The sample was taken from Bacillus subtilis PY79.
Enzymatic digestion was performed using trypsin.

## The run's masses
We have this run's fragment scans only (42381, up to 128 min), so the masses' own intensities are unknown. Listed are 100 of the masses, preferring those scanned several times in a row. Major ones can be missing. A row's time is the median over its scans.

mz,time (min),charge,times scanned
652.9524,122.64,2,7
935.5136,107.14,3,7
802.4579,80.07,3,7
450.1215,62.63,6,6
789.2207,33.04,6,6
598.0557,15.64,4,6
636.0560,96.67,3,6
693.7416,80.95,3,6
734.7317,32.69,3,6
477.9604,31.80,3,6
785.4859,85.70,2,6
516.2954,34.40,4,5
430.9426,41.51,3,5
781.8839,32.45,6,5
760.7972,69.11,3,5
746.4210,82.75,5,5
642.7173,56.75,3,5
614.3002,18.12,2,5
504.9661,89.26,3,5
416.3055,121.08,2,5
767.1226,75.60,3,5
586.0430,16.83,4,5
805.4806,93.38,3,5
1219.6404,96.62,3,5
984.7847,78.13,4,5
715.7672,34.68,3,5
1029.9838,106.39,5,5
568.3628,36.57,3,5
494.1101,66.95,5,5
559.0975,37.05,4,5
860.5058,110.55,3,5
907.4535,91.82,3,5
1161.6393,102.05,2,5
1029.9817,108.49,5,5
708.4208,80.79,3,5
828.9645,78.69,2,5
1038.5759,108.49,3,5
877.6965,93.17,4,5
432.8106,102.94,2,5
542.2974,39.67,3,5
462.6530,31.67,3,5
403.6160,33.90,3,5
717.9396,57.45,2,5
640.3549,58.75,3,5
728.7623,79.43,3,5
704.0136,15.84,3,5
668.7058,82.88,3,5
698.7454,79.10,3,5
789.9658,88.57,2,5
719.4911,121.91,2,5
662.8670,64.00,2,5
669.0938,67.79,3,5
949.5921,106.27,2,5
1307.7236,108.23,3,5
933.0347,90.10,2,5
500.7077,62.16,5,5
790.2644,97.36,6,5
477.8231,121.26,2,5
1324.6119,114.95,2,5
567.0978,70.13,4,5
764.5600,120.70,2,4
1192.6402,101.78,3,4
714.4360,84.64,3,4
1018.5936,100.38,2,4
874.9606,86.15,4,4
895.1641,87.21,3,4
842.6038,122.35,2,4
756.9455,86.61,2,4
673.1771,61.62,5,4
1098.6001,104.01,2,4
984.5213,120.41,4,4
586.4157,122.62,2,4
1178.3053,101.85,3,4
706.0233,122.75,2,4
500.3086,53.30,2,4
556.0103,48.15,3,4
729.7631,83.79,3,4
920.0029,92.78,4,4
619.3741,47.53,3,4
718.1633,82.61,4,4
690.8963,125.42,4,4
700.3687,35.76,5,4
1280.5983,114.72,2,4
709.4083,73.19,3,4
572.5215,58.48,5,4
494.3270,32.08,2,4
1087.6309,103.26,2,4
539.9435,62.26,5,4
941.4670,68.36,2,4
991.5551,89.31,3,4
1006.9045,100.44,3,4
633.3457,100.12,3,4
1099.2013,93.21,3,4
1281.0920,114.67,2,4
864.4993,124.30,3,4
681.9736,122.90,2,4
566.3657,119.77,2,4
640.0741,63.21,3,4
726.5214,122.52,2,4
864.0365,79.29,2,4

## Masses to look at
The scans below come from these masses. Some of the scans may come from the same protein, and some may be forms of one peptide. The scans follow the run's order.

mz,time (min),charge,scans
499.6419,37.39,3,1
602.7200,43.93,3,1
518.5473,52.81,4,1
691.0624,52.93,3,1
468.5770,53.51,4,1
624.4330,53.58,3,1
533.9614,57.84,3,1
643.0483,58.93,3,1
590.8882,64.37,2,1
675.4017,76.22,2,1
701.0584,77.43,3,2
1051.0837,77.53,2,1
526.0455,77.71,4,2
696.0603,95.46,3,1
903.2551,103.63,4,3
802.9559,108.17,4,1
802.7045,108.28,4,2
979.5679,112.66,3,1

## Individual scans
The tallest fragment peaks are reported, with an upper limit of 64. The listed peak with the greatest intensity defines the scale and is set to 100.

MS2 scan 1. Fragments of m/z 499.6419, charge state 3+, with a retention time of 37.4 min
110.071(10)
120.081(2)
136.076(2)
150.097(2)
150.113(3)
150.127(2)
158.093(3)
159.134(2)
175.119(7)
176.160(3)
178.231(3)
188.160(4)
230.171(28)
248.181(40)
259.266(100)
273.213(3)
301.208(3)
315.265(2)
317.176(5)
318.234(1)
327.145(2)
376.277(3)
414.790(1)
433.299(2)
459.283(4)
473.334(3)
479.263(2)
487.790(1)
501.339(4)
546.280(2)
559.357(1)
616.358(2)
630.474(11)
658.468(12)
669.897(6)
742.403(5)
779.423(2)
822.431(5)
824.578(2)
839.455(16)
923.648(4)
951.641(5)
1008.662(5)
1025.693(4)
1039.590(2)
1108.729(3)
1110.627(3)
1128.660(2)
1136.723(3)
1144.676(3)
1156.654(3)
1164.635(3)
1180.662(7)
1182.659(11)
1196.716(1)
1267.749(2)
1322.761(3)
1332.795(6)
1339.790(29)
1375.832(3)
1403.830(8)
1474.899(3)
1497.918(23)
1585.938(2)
Assignment: (tmt)-AK(tmt)PPVGQWR [near certain]
Source protein: Para-nitrobenzyl esterase (pnbA, P37967)
Fragment assignments: y1-NH3 158.093, y1 175.119, tag ion 230.171, a1 273.213, b1 301.208, y4 546.280, a2 630.474, b2 658.468, y6 742.403, y7-NH3 822.431, y7 839.455, a5 923.648, b5 951.641, b6 1008.662, a7 1108.729, b7 1136.723, y8 1196.716

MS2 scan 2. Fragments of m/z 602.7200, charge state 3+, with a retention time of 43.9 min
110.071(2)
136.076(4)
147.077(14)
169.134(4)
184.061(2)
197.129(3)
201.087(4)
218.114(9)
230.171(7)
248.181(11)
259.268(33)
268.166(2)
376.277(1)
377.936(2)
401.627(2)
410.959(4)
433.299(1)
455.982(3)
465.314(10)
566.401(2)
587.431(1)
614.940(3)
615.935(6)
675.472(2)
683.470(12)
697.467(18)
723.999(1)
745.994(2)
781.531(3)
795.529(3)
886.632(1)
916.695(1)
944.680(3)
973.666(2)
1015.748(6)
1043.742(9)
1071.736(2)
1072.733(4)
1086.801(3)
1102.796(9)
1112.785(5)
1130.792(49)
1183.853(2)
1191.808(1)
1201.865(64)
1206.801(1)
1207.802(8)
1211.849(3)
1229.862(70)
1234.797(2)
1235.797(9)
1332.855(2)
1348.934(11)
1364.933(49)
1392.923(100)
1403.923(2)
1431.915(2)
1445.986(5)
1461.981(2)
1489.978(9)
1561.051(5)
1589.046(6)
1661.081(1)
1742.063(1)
Assignment: (tmt)-K(tmt)K(tmt)VSVYPVAQ [near certain]
Source protein: Large ribosomal subunit protein bL27 (rpmA, P05657)
Fragment assignments: imm Y 136.076, y1 147.077, internal PV-CO 169.134, internal PV 197.129, y2-NH3 201.087, y2 218.114, tag ion 230.171, internal PVA 268.166, b1 587.431, a2 916.695, a4 1102.796, b4-H2O 1112.785, b4 1130.792, a5 1201.865, b5-H2O 1211.849, b5 1229.862, a6 1364.933, b6 1392.923, a7 1461.981, b7 1489.978, a8 1561.051, b8 1589.046

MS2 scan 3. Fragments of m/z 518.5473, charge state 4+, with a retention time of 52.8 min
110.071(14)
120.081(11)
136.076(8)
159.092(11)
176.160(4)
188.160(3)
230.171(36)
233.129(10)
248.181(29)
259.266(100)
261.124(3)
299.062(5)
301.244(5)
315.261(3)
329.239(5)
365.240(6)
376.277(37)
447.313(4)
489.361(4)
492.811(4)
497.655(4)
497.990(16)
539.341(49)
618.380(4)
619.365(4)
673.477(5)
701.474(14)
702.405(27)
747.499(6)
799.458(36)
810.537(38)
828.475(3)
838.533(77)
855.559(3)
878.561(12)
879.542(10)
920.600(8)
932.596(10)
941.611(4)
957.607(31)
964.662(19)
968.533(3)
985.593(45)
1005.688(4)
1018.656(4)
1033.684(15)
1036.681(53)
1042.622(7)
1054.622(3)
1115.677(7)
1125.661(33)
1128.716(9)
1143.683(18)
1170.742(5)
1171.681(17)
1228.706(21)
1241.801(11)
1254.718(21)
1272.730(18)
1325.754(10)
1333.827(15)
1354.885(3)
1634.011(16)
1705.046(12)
Assignment: (tmt)-NK(tmt)HFWTPYYK(tmt) [near certain]
Source protein: Carboxypeptidase 1 (ypwA, P50848)
Fragment assignments: imm H 110.071, imm F 120.081, imm Y 136.076, imm W 159.092, tag ion 230.171, internal PY-CO 233.129, internal PY 261.124, y1 376.277, y2 539.341, a2 673.477, b2 701.474, y3 702.405, y4 799.458, a3 810.537, internal K(tmt)HFW 828.475, b3 838.533, a4 957.607, b4 985.593, a5 1143.683, b5 1171.681, b6-H2O 1254.718, b6 1272.730

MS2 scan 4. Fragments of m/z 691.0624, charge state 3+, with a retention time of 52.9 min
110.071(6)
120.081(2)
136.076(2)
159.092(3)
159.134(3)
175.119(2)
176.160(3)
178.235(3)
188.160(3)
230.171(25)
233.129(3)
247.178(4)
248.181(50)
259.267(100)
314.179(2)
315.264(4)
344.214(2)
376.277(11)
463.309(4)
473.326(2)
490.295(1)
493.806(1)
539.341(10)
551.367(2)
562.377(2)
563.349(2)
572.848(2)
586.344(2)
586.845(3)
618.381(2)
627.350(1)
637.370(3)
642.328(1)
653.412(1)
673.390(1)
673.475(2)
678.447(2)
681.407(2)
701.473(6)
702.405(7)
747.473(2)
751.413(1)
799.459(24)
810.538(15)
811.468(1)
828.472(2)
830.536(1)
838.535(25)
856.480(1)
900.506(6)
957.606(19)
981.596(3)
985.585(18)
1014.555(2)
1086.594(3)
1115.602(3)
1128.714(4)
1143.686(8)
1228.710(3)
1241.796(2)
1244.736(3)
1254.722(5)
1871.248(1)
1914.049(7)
The same neutral mass as scan 3, at another charge and at about the same time. The peaks in common include that scan's b2, b3, y1, y2, y3 and y4.
Assignment: (tmt)-NK(tmt)HFWTPYYK(tmt) [near certain]
Source protein: Carboxypeptidase 1 (ypwA, P50848)
Fragment assignments: imm H 110.071, imm F 120.081, imm Y 136.076, imm W 159.092, tag ion 230.171, b1 344.214, y1 376.277, y2 539.341, b5++ 586.344, a2 673.475, b2 701.473, y3 702.405, y4 799.459, a3 810.538, internal K(tmt)HFW 828.472, b3 838.535, y5 900.506, y6 1086.594, b6-H2O 1254.722

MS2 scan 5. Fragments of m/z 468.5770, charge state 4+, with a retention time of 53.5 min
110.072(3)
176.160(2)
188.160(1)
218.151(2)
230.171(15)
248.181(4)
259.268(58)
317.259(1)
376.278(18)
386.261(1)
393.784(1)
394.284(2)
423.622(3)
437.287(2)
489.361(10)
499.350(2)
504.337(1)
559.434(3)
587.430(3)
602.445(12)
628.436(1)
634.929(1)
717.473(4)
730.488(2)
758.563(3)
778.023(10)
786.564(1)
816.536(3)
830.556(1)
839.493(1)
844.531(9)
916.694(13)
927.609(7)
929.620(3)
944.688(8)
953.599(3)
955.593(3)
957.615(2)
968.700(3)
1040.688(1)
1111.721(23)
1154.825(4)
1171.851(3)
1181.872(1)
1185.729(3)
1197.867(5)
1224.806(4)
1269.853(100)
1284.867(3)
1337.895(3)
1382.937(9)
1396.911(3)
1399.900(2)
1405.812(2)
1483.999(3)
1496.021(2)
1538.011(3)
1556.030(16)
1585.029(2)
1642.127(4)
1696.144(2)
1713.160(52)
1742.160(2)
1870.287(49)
Assignment: (tmt)-K(tmt)K(tmt)PLDIIK(tmt) [near certain]
Source protein: Carboxypeptidase 1 (ypwA, P50848)
Fragment assignments: tag ion 230.171, y1 376.278, y2 489.361, b7+++ 499.350, a1 559.434, b1 587.430, y3 602.445, y4 717.473, y5 830.556, a2 916.694, y6 927.609, b2 944.688, b4 1154.825, b5 1269.853, y7 1284.867, b6 1382.937, b7 1496.021

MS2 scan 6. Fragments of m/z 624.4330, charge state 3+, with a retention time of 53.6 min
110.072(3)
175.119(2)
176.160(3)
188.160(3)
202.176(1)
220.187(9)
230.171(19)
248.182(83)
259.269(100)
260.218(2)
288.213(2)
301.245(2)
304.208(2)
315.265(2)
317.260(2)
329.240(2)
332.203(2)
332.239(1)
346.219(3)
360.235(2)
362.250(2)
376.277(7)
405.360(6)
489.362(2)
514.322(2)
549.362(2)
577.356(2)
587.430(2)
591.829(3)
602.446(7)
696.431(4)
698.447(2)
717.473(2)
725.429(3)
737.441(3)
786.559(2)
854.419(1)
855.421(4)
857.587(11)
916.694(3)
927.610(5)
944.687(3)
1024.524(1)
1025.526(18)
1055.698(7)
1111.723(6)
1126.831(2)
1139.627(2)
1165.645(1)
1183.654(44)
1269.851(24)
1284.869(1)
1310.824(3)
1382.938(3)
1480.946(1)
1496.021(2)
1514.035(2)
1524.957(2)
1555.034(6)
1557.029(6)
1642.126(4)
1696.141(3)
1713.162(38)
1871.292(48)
Same neutral mass as scan 5, in a different charge state and at about the same time. Shared peaks include scan 5's b6, b7, y1, y2, y3, y4, y6 and y7.
Assignment: (tmt)-K(tmt)K(tmt)PLDIIK(tmt) [very likely]
Source protein: Carboxypeptidase 1 (ypwA, P50848)
Fragment assignments: tag ion 230.171, y1 376.277, y2 489.362, b1 587.430, y3 602.446, y4 717.473, a2 916.694, y6 927.610, b2 944.687, b5 1269.851, y7 1284.869, b6 1382.938, b7 1496.021, prec 1871.292

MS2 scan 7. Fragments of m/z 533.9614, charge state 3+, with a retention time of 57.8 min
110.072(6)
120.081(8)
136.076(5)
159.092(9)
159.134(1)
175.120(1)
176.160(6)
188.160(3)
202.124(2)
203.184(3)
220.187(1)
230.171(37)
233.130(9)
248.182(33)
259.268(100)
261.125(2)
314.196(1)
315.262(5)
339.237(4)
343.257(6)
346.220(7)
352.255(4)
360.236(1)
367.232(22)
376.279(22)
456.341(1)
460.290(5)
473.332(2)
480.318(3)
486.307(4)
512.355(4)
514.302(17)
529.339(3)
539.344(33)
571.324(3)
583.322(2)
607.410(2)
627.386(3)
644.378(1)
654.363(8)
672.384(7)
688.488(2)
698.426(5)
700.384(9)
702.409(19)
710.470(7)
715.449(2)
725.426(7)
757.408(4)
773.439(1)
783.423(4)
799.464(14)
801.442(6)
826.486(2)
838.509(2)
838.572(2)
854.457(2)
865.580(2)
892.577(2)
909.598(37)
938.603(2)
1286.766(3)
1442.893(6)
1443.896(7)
Against scan 3, this peptide measures about 471.30 Da lighter. The peaks in common include scan 3's y1, y2, y3 and y4. Shifted by that mass: scan 3's b3 to 367.232 (b1 here), b4 to 514.302 (b2 here), b5 to 700.384 (b3 here).
Assignment: (tmt)-HFWTPYYK(tmt) [near certain]
Source protein: Carboxypeptidase 1 (ypwA, P50848)
Fragment assignments: imm H 110.072, imm F 120.081, imm Y 136.076, imm W 159.092, tag ion 230.171, a1 339.237, b1 367.232, y1 376.279, a2 486.307, b2 514.302, y2 539.344, a3 672.384, b3 700.384, y3 702.409, b4-H2O 783.423, y4 799.464

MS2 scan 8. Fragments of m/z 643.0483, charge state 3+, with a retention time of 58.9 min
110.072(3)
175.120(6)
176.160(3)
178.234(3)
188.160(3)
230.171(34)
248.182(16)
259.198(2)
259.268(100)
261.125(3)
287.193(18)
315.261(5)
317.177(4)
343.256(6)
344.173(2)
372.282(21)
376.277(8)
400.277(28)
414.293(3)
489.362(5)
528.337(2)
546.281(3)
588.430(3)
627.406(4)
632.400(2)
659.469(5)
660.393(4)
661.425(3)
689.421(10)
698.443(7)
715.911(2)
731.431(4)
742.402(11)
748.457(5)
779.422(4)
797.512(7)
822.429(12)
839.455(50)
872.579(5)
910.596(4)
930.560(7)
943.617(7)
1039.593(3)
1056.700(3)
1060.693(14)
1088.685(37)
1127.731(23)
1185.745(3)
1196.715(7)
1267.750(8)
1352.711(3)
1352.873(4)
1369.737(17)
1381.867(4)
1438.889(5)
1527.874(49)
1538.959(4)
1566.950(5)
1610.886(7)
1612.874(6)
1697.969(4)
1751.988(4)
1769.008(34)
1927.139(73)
Compared with scan 1, this peptide measures about 430.22 Da heavier. Shared peaks include scan 1's y1, y4, y6, y7 and y8. Moved by the same mass: that scan's b1 to 731.431 (b5 here), b2 to 1088.685 (b6 here), b5 to 1381.867 (b9 here), b6 to 1438.889 (b10 here), b7 to 1566.950 (b11 here).
Assignment: (tmt)-GIPYAK(tmt)PPVGQWR [near certain]
Source protein: Para-nitrobenzyl esterase (pnbA, P37967)
Fragment assignments: y1 175.120, tag ion 230.171, a1 259.198, b1 287.193, y2-NH3 344.173, a2 372.282, b2 400.277, y4 546.281, a4 632.400, b4 660.393, internal PYAK(tmt) 689.421, y10++ 715.911, b5 731.431, y6 742.402, y7-NH3 822.429, y7 839.455, a6 1060.693, b6 1088.685, b7 1185.745, y8 1196.715, y9 1267.750, b9 1381.867, b10 1438.889, y11 1527.874, a11 1538.959, b11 1566.950, prec 1927.139
Probably co-isolated: (tmt)-LAGGVAVIK(tmt), 2+, precursor 643.43. Ions: y1 376.277, b2 414.293, y2 489.362, b4 528.337, y3 588.430, b5 627.406, y4 659.469, b6 698.443, b7 797.512, y7 872.579, b8 910.596, y8 943.617

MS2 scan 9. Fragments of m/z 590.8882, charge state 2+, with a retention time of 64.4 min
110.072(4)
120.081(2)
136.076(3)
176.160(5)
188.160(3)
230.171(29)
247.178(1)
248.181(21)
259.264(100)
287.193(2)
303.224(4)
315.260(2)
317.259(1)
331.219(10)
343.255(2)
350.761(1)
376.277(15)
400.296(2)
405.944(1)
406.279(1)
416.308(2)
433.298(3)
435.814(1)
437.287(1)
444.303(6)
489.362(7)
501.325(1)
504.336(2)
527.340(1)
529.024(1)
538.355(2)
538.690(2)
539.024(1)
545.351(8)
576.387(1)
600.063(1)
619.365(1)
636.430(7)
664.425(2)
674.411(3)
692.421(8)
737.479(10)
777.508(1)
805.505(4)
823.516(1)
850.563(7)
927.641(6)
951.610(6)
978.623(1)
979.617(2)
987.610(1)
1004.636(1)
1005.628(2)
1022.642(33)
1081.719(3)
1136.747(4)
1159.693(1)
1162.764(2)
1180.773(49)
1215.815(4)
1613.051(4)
Assignment: not identified

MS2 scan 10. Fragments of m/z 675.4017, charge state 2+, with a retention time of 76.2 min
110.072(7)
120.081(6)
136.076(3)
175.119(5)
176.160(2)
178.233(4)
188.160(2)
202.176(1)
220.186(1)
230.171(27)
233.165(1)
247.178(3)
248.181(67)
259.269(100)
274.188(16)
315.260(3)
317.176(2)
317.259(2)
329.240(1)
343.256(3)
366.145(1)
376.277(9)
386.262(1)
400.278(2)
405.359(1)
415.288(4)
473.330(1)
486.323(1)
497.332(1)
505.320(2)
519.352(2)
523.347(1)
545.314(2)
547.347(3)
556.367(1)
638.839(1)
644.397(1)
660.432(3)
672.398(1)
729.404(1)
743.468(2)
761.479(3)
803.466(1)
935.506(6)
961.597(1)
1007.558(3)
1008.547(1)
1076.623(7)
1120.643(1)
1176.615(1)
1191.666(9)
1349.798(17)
Assignment: (tmt)-IGFLTVTDVR [near certain]
Source protein: Ribosome-binding factor A (rbfA, P32731)
Fragment assignments: imm F 120.081, y1 175.119, tag ion 230.171, y2 274.188, a1 315.260, b1 343.256, b2 400.278, a3 519.352, b3 547.347, b4 660.432, b5-H2O 743.468, b5 761.479, y7 803.466, b7 961.597, y9 1007.558, b8 1076.623, prec 1349.798

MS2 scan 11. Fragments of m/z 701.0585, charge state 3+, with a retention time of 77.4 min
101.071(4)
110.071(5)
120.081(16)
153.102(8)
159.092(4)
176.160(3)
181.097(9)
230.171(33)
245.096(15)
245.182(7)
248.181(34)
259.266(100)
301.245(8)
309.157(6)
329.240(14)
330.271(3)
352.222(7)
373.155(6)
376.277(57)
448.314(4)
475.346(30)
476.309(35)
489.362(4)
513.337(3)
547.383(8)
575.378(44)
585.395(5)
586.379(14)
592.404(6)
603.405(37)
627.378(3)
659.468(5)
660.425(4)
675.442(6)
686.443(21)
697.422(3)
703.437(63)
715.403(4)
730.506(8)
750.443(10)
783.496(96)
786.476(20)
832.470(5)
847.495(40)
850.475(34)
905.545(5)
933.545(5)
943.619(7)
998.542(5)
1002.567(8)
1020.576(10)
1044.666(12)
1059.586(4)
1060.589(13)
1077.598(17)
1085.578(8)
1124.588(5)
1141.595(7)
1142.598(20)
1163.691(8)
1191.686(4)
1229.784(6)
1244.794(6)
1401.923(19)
Assignment: (tmt)-VFVQM(ox)FSGIPM(ox)QVK(tmt) [near certain]
Source protein: Uncharacterized protein YpgR (ypgR, P54169)
Fragment assignments: imm Q 101.071, imm F 120.081, tag ion 230.171, internal PM(ox) 245.096, a1 301.245, b1 329.240, internal PM(ox)Q 373.155, y1 376.277, a2 448.314, y2 475.346, b2 476.309, a3 547.383, b3 575.378, y3-H2O 585.395, y3-NH3 586.379, y3 603.405, a4 675.442, y4-CH4SO 686.443, b4 703.437, y4 750.443, y5-CH4SO 783.496, b5-CH4SO 786.476, b5-H2O 832.470, y5 847.495, b5 850.475, b6-CH4SO 933.545, b7-CH4SO 1020.576, b8-CH4SO 1077.598, b8 1141.595

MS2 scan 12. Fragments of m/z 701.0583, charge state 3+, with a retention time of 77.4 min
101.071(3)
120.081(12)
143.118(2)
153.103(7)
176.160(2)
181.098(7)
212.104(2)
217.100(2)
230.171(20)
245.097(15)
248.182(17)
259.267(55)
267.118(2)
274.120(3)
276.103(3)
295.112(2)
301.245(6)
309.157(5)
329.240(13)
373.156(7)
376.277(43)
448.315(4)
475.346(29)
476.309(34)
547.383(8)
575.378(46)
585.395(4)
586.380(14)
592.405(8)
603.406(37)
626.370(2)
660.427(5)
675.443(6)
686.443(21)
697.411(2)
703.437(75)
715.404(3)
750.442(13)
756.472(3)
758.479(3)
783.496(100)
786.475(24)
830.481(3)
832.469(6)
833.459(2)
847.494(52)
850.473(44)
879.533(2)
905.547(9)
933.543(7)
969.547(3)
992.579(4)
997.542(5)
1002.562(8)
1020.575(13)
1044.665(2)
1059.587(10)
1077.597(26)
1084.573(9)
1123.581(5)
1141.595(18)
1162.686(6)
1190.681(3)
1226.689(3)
The same precursor as scan 11 and at about the same time. Shared peaks include scan 11's b4, b5, b8, y1, y2, y3, y4 and y5.
Assignment: (tmt)-VFVQM(ox)FSGIPM(ox)QVK(tmt) [near certain]
Source protein: Uncharacterized protein YpgR (ypgR, P54169)
Fragment assignments: imm Q 101.071, imm F 120.081, internal PM(ox)-CO 217.100, tag ion 230.171, internal PM(ox) 245.097, internal M(ox)F-CO 267.118, internal QM(ox) 276.103, internal M(ox)F 295.112, a1 301.245, b1 329.240, internal PM(ox)Q 373.156, y1 376.277, a2 448.315, y2 475.346, b2 476.309, a3 547.383, b3 575.378, y3-H2O 585.395, y3-NH3 586.380, y3 603.406, a4 675.443, y4-CH4SO 686.443, b4 703.437, y4 750.442, y5-CH4SO 783.496, b5-CH4SO 786.475, b5-H2O 832.469, y5 847.494, b5 850.473, b6-CH4SO 933.543, a6 969.547, b6 997.542, b7-CH4SO 1020.575, b8-CH4SO 1077.597, b7 1084.573, b8-H2O 1123.581, b8 1141.595, b9-CH4SO 1190.681

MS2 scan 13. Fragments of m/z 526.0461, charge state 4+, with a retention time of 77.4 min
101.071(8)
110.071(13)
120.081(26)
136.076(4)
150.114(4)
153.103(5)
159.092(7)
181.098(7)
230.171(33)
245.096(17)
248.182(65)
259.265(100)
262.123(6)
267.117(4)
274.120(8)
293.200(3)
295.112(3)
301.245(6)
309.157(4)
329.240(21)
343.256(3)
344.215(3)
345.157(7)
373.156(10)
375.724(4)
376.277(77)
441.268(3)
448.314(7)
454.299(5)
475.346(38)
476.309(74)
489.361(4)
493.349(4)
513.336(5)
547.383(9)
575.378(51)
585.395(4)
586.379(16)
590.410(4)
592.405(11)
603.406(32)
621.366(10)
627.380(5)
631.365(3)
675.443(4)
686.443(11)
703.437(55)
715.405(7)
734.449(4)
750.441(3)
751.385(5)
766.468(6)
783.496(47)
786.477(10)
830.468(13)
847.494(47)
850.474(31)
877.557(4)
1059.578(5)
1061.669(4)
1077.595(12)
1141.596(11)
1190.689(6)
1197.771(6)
Same neutral mass as scan 11, at another charge and at about the same time. Shared peaks include that scan's b4, b5, b8, y1, y2, y3, y4 and y5.
Assignment: (tmt)-VFVQM(ox)FSGIPM(ox)QVK(tmt) [near certain]
Source protein: Uncharacterized protein YpgR (ypgR, P54169)
Fragment assignments: imm Q 101.071, imm F 120.081, tag ion 230.171, internal PM(ox) 245.096, internal M(ox)F-CO 267.117, internal M(ox)F 295.112, a1 301.245, b1 329.240, internal PM(ox)Q 373.156, y4++ 375.724, y1 376.277, a2 448.314, y2 475.346, b2 476.309, a3 547.383, b3 575.378, y3-H2O 585.395, y3-NH3 586.379, y3 603.406, a4 675.443, y4-CH4SO 686.443, b4 703.437, y4 750.441, y5-CH4SO 783.496, b5-CH4SO 786.477, y5-NH3 830.468, y5 847.494, b5 850.474, b8-CH4SO 1077.595, b8 1141.596, b9-CH4SO 1190.689

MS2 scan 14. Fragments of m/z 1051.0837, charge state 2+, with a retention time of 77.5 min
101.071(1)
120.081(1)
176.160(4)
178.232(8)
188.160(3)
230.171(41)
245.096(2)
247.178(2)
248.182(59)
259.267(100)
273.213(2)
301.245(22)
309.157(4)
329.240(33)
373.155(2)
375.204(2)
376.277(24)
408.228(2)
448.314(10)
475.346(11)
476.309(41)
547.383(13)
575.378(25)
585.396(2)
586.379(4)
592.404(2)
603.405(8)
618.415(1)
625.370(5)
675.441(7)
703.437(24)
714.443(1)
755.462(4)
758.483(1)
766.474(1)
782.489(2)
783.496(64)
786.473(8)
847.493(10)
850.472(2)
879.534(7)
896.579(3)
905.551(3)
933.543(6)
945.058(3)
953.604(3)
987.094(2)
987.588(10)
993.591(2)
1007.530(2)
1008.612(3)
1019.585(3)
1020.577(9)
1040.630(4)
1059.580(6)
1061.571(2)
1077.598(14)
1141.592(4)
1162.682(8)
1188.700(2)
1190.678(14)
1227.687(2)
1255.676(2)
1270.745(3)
The same neutral mass as scan 12, in a different charge state and at about the same time. Recurring here: that scan's b3, b4, b5, b8, y1, y2, y3 and y5.
Assignment: (tmt)-VFVQM(ox)FSGIPM(ox)QVK(tmt) [near certain]
Source protein: Uncharacterized protein YpgR (ypgR, P54169)
Fragment assignments: imm Q 101.071, imm F 120.081, tag ion 230.171, a1 301.245, b1 329.240, internal PM(ox)Q 373.155, internal FVQ 375.204, y1 376.277, a2 448.314, y2 475.346, b2 476.309, a3 547.383, b3 575.378, y3-H2O 585.396, y3-NH3 586.379, y3 603.405, a4 675.441, b4 703.437, y5-CH4SO 783.496, b5-CH4SO 786.473, y5 847.493, b5 850.472, y6-CH4SO 896.579, b6-CH4SO 933.543, y7-CH4SO 953.604, b7-CH4SO 1020.577, y8-CH4SO 1040.630, b8-CH4SO 1077.598, b8 1141.592, b9-CH4SO 1190.678

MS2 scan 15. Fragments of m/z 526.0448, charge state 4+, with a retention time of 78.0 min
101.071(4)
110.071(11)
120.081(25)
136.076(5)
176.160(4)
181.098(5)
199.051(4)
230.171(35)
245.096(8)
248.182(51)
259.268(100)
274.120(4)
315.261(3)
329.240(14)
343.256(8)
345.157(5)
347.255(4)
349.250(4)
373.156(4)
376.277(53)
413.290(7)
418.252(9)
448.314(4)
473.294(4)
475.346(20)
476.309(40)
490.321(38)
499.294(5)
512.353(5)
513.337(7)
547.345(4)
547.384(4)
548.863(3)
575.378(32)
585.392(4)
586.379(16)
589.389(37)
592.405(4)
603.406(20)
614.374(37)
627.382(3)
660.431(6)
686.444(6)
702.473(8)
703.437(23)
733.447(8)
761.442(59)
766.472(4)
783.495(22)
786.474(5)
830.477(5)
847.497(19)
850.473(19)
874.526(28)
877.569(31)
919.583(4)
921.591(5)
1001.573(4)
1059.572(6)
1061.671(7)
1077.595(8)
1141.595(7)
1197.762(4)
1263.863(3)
Same neutral mass as scan 14, in a different charge state and at about the same time. Recurring here: scan 14's b3, b4, b5, b8, y1, y2, y3 and y5.
Assignment: (tmt)-VFVQM(ox)FSGIPM(ox)QVK(tmt) [near certain]
Source protein: Uncharacterized protein YpgR (ypgR, P54169)
Fragment assignments: imm Q 101.071, imm F 120.081, tag ion 230.171, b1 329.240, internal PM(ox)Q 373.156, y1 376.277, a2 448.314, y2 475.346, b2 476.309, a3 547.384, b3 575.378, y3-H2O 585.392, y3-NH3 586.379, y3 603.406, y4-CH4SO 686.444, b4 703.437, y5-CH4SO 783.495, b5-CH4SO 786.474, y5 847.497, b5 850.473, b8-CH4SO 1077.595, b8 1141.595

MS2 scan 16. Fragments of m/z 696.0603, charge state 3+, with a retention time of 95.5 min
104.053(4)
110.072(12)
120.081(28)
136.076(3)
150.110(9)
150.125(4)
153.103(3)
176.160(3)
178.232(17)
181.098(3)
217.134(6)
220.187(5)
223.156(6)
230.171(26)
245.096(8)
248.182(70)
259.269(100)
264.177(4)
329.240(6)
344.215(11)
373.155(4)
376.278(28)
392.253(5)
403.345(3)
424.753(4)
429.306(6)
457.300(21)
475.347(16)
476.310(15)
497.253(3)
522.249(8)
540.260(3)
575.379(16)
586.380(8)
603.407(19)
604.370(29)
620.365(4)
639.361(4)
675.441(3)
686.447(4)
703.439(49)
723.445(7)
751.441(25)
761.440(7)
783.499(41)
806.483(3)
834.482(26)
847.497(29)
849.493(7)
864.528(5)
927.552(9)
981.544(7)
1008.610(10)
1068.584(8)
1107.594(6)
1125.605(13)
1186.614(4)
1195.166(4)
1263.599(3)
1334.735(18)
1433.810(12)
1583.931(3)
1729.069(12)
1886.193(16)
Assignment: (tmt)-VFVQMFSGIPM(ox)QVK(tmt) as its M+1 isotope [very likely]
Source protein: Uncharacterized protein YpgR (ypgR, P54169)
Fragment assignments: imm M 104.053, imm F 120.081, tag ion 230.171, b1 329.240, internal PM(ox)Q 373.155, y1 376.278, y2 475.347, b2 476.310, b3 575.379, y3-NH3 586.380, y3 603.407, a4 675.441, y4-CH4SO 686.447, b4 703.439, y5-CH4SO 783.499, a5 806.483, b5 834.482, y5 847.497, b6 981.544, b7 1068.584, b8-H2O 1107.594, b8 1125.605

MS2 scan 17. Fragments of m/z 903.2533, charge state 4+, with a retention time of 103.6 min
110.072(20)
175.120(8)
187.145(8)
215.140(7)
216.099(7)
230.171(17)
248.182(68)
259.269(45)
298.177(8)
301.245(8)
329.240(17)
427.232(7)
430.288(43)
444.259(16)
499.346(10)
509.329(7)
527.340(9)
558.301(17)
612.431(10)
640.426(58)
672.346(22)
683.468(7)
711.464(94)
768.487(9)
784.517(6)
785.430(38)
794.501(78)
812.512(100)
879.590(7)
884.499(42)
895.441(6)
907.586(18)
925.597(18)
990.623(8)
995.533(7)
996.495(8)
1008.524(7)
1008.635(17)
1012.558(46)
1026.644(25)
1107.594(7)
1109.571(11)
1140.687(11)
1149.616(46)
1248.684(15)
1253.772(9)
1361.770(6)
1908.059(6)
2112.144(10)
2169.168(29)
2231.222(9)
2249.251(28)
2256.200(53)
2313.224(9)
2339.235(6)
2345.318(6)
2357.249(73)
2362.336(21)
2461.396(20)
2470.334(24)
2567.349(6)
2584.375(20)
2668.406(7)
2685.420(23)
Assignment: no confident match

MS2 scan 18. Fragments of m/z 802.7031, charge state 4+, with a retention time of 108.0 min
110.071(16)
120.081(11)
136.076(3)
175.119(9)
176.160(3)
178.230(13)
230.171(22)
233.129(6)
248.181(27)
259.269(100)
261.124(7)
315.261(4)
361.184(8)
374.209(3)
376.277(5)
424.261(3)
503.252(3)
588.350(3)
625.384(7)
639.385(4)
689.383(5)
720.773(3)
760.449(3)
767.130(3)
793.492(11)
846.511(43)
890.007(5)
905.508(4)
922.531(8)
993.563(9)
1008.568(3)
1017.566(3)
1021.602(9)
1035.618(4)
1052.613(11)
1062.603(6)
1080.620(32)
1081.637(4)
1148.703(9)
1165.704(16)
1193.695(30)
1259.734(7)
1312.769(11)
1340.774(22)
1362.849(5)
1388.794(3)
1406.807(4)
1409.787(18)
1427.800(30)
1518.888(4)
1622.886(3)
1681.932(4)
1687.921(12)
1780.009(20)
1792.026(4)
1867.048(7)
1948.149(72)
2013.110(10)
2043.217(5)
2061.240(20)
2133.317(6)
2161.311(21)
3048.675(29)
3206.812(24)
Assignment: (tmt)-GK(tmt)SDFSLFSPYLEQLIEFNK(tmt)R as its M+2 isotope [near certain]
Source protein: Carboxypeptidase 1 (ypwA, P50848)
Fragment assignments: imm F 120.081, imm Y 136.076, y1 175.119, tag ion 230.171, internal PYL 374.209, internal PYLE 503.252, b7-H2O++ 588.350, y4 793.492, b4 846.511, y12++ 890.007, y5-NH3 905.508, y5 922.531, y6 1035.618, a6 1052.613, b6-H2O 1062.603, b6 1080.620, y7 1148.703, a7 1165.704, b7 1193.695, y8-NH3 1259.734, a8 1312.769, b8 1340.774, b9-H2O 1409.787, b9 1427.800, y10 1518.888, b11 1687.921, y14 2013.110

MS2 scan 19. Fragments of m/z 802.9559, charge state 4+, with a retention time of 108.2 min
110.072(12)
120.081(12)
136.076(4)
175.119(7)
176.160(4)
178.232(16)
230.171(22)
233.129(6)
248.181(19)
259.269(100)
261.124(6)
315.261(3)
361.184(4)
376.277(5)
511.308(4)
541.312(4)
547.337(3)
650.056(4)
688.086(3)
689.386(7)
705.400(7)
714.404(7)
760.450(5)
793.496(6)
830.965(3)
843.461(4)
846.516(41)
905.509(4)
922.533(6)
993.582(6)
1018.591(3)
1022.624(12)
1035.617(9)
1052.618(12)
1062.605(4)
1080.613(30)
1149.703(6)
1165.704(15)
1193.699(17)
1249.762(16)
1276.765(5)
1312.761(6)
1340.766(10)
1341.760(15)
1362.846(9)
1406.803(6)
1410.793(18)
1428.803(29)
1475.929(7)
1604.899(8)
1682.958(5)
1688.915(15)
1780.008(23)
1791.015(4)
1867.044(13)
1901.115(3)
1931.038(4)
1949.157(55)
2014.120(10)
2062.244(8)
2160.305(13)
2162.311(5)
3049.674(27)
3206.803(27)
Assignment: (tmt)-GK(tmt)SDFSLFSPYLEQLIEFNK(tmt)R as its M+3 isotope [likely] / (tmt)-GK(tmt)SDFSLFSPYLEQ(deam)LIEFNK(tmt)R as its M+2 isotope [long shot]
The 1 Da shift has two readings: isotope or deamidation.
Source protein: Carboxypeptidase 1 (ypwA, P50848)
Fragment assignments (top candidate): imm F 120.081, imm Y 136.076, y1 175.119, tag ion 230.171, b9-H2O++ 705.400, b9++ 714.404, y4 793.496, b4 846.516, y5-NH3 905.509, y5 922.533, b5 993.582, y6-NH3 1018.591, y6 1035.617, a6 1052.618, b6-H2O 1062.605, b6 1080.613, a7 1165.704, b7 1193.699, y8 1276.765, b8 1340.766, b8 isotope 1341.760

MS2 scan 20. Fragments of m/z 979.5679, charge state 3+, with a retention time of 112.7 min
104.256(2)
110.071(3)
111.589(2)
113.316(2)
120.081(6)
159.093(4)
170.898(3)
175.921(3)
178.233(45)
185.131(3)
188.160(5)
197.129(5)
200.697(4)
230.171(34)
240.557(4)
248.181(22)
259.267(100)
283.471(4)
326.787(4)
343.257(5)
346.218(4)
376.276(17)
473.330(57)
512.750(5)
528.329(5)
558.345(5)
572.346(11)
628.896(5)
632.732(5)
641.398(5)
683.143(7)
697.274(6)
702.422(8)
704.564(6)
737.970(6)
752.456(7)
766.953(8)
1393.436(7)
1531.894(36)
Assignment: (tmt)-IAEK(tmt)ENIFQLFFQPALDPK(tmt) as its M+1 isotope [very likely]
Source protein: Para-nitrobenzyl esterase (pnbA, P37967)
Fragment assignments: imm F 120.081, tag ion 230.171, b1 343.257, y1 376.276, y2 473.330, internal AEK(tmt) 558.345, b6++ 572.346, b8++ 702.422, b9 1531.894

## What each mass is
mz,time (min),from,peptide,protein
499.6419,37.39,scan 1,(tmt)-AK(tmt)PPVGQWR,pnbA
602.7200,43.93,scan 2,(tmt)-K(tmt)K(tmt)VSVYPVAQ,rpmA
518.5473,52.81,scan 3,(tmt)-NK(tmt)HFWTPYYK(tmt),ypwA
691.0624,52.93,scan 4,(tmt)-NK(tmt)HFWTPYYK(tmt),ypwA
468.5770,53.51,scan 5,(tmt)-K(tmt)K(tmt)PLDIIK(tmt),ypwA
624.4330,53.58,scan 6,(tmt)-K(tmt)K(tmt)PLDIIK(tmt),ypwA
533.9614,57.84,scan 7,(tmt)-HFWTPYYK(tmt),ypwA
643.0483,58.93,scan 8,(tmt)-GIPYAK(tmt)PPVGQWR,pnbA
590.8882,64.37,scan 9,unlabelled,-
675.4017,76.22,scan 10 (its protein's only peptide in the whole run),(tmt)-IGFLTVTDVR,rbfA (rests on one peptide)
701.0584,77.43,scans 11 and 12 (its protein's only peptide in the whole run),(tmt)-VFVQM(ox)FSGIPM(ox)QVK(tmt),ypgR (rests on one peptide)
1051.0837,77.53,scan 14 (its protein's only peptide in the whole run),(tmt)-VFVQM(ox)FSGIPM(ox)QVK(tmt),ypgR (rests on one peptide)
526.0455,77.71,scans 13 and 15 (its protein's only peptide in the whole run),(tmt)-VFVQM(ox)FSGIPM(ox)QVK(tmt),ypgR (rests on one peptide)
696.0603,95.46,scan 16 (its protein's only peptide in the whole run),(tmt)-VFVQMFSGIPM(ox)QVK(tmt) as its M+1 isotope,ypgR (rests on one peptide)
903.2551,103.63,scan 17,unlabelled,-
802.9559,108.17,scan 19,(tmt)-GK(tmt)SDFSLFSPYLEQLIEFNK(tmt)R as its M+3 isotope (uncertain),ypwA
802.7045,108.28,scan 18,(tmt)-GK(tmt)SDFSLFSPYLEQLIEFNK(tmt)R as its M+2 isotope,ypwA
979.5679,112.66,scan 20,(tmt)-IAEK(tmt)ENIFQLFFQPALDPK(tmt) as its M+1 isotope,pnbA

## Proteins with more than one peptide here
- Scans 1, 8 and 20: 3 peptides of Para-nitrobenzyl esterase (pnbA, P37967). These scans cover residues 26-38 and 264-282 of its 489 residues.
- Scans 3, 4, 5, 6, 7, 18 and 19: 4 peptides of Carboxypeptidase 1 (ypwA, P50848). These scans cover residues 122-142, 308-317 and 468-475 of its 501 residues.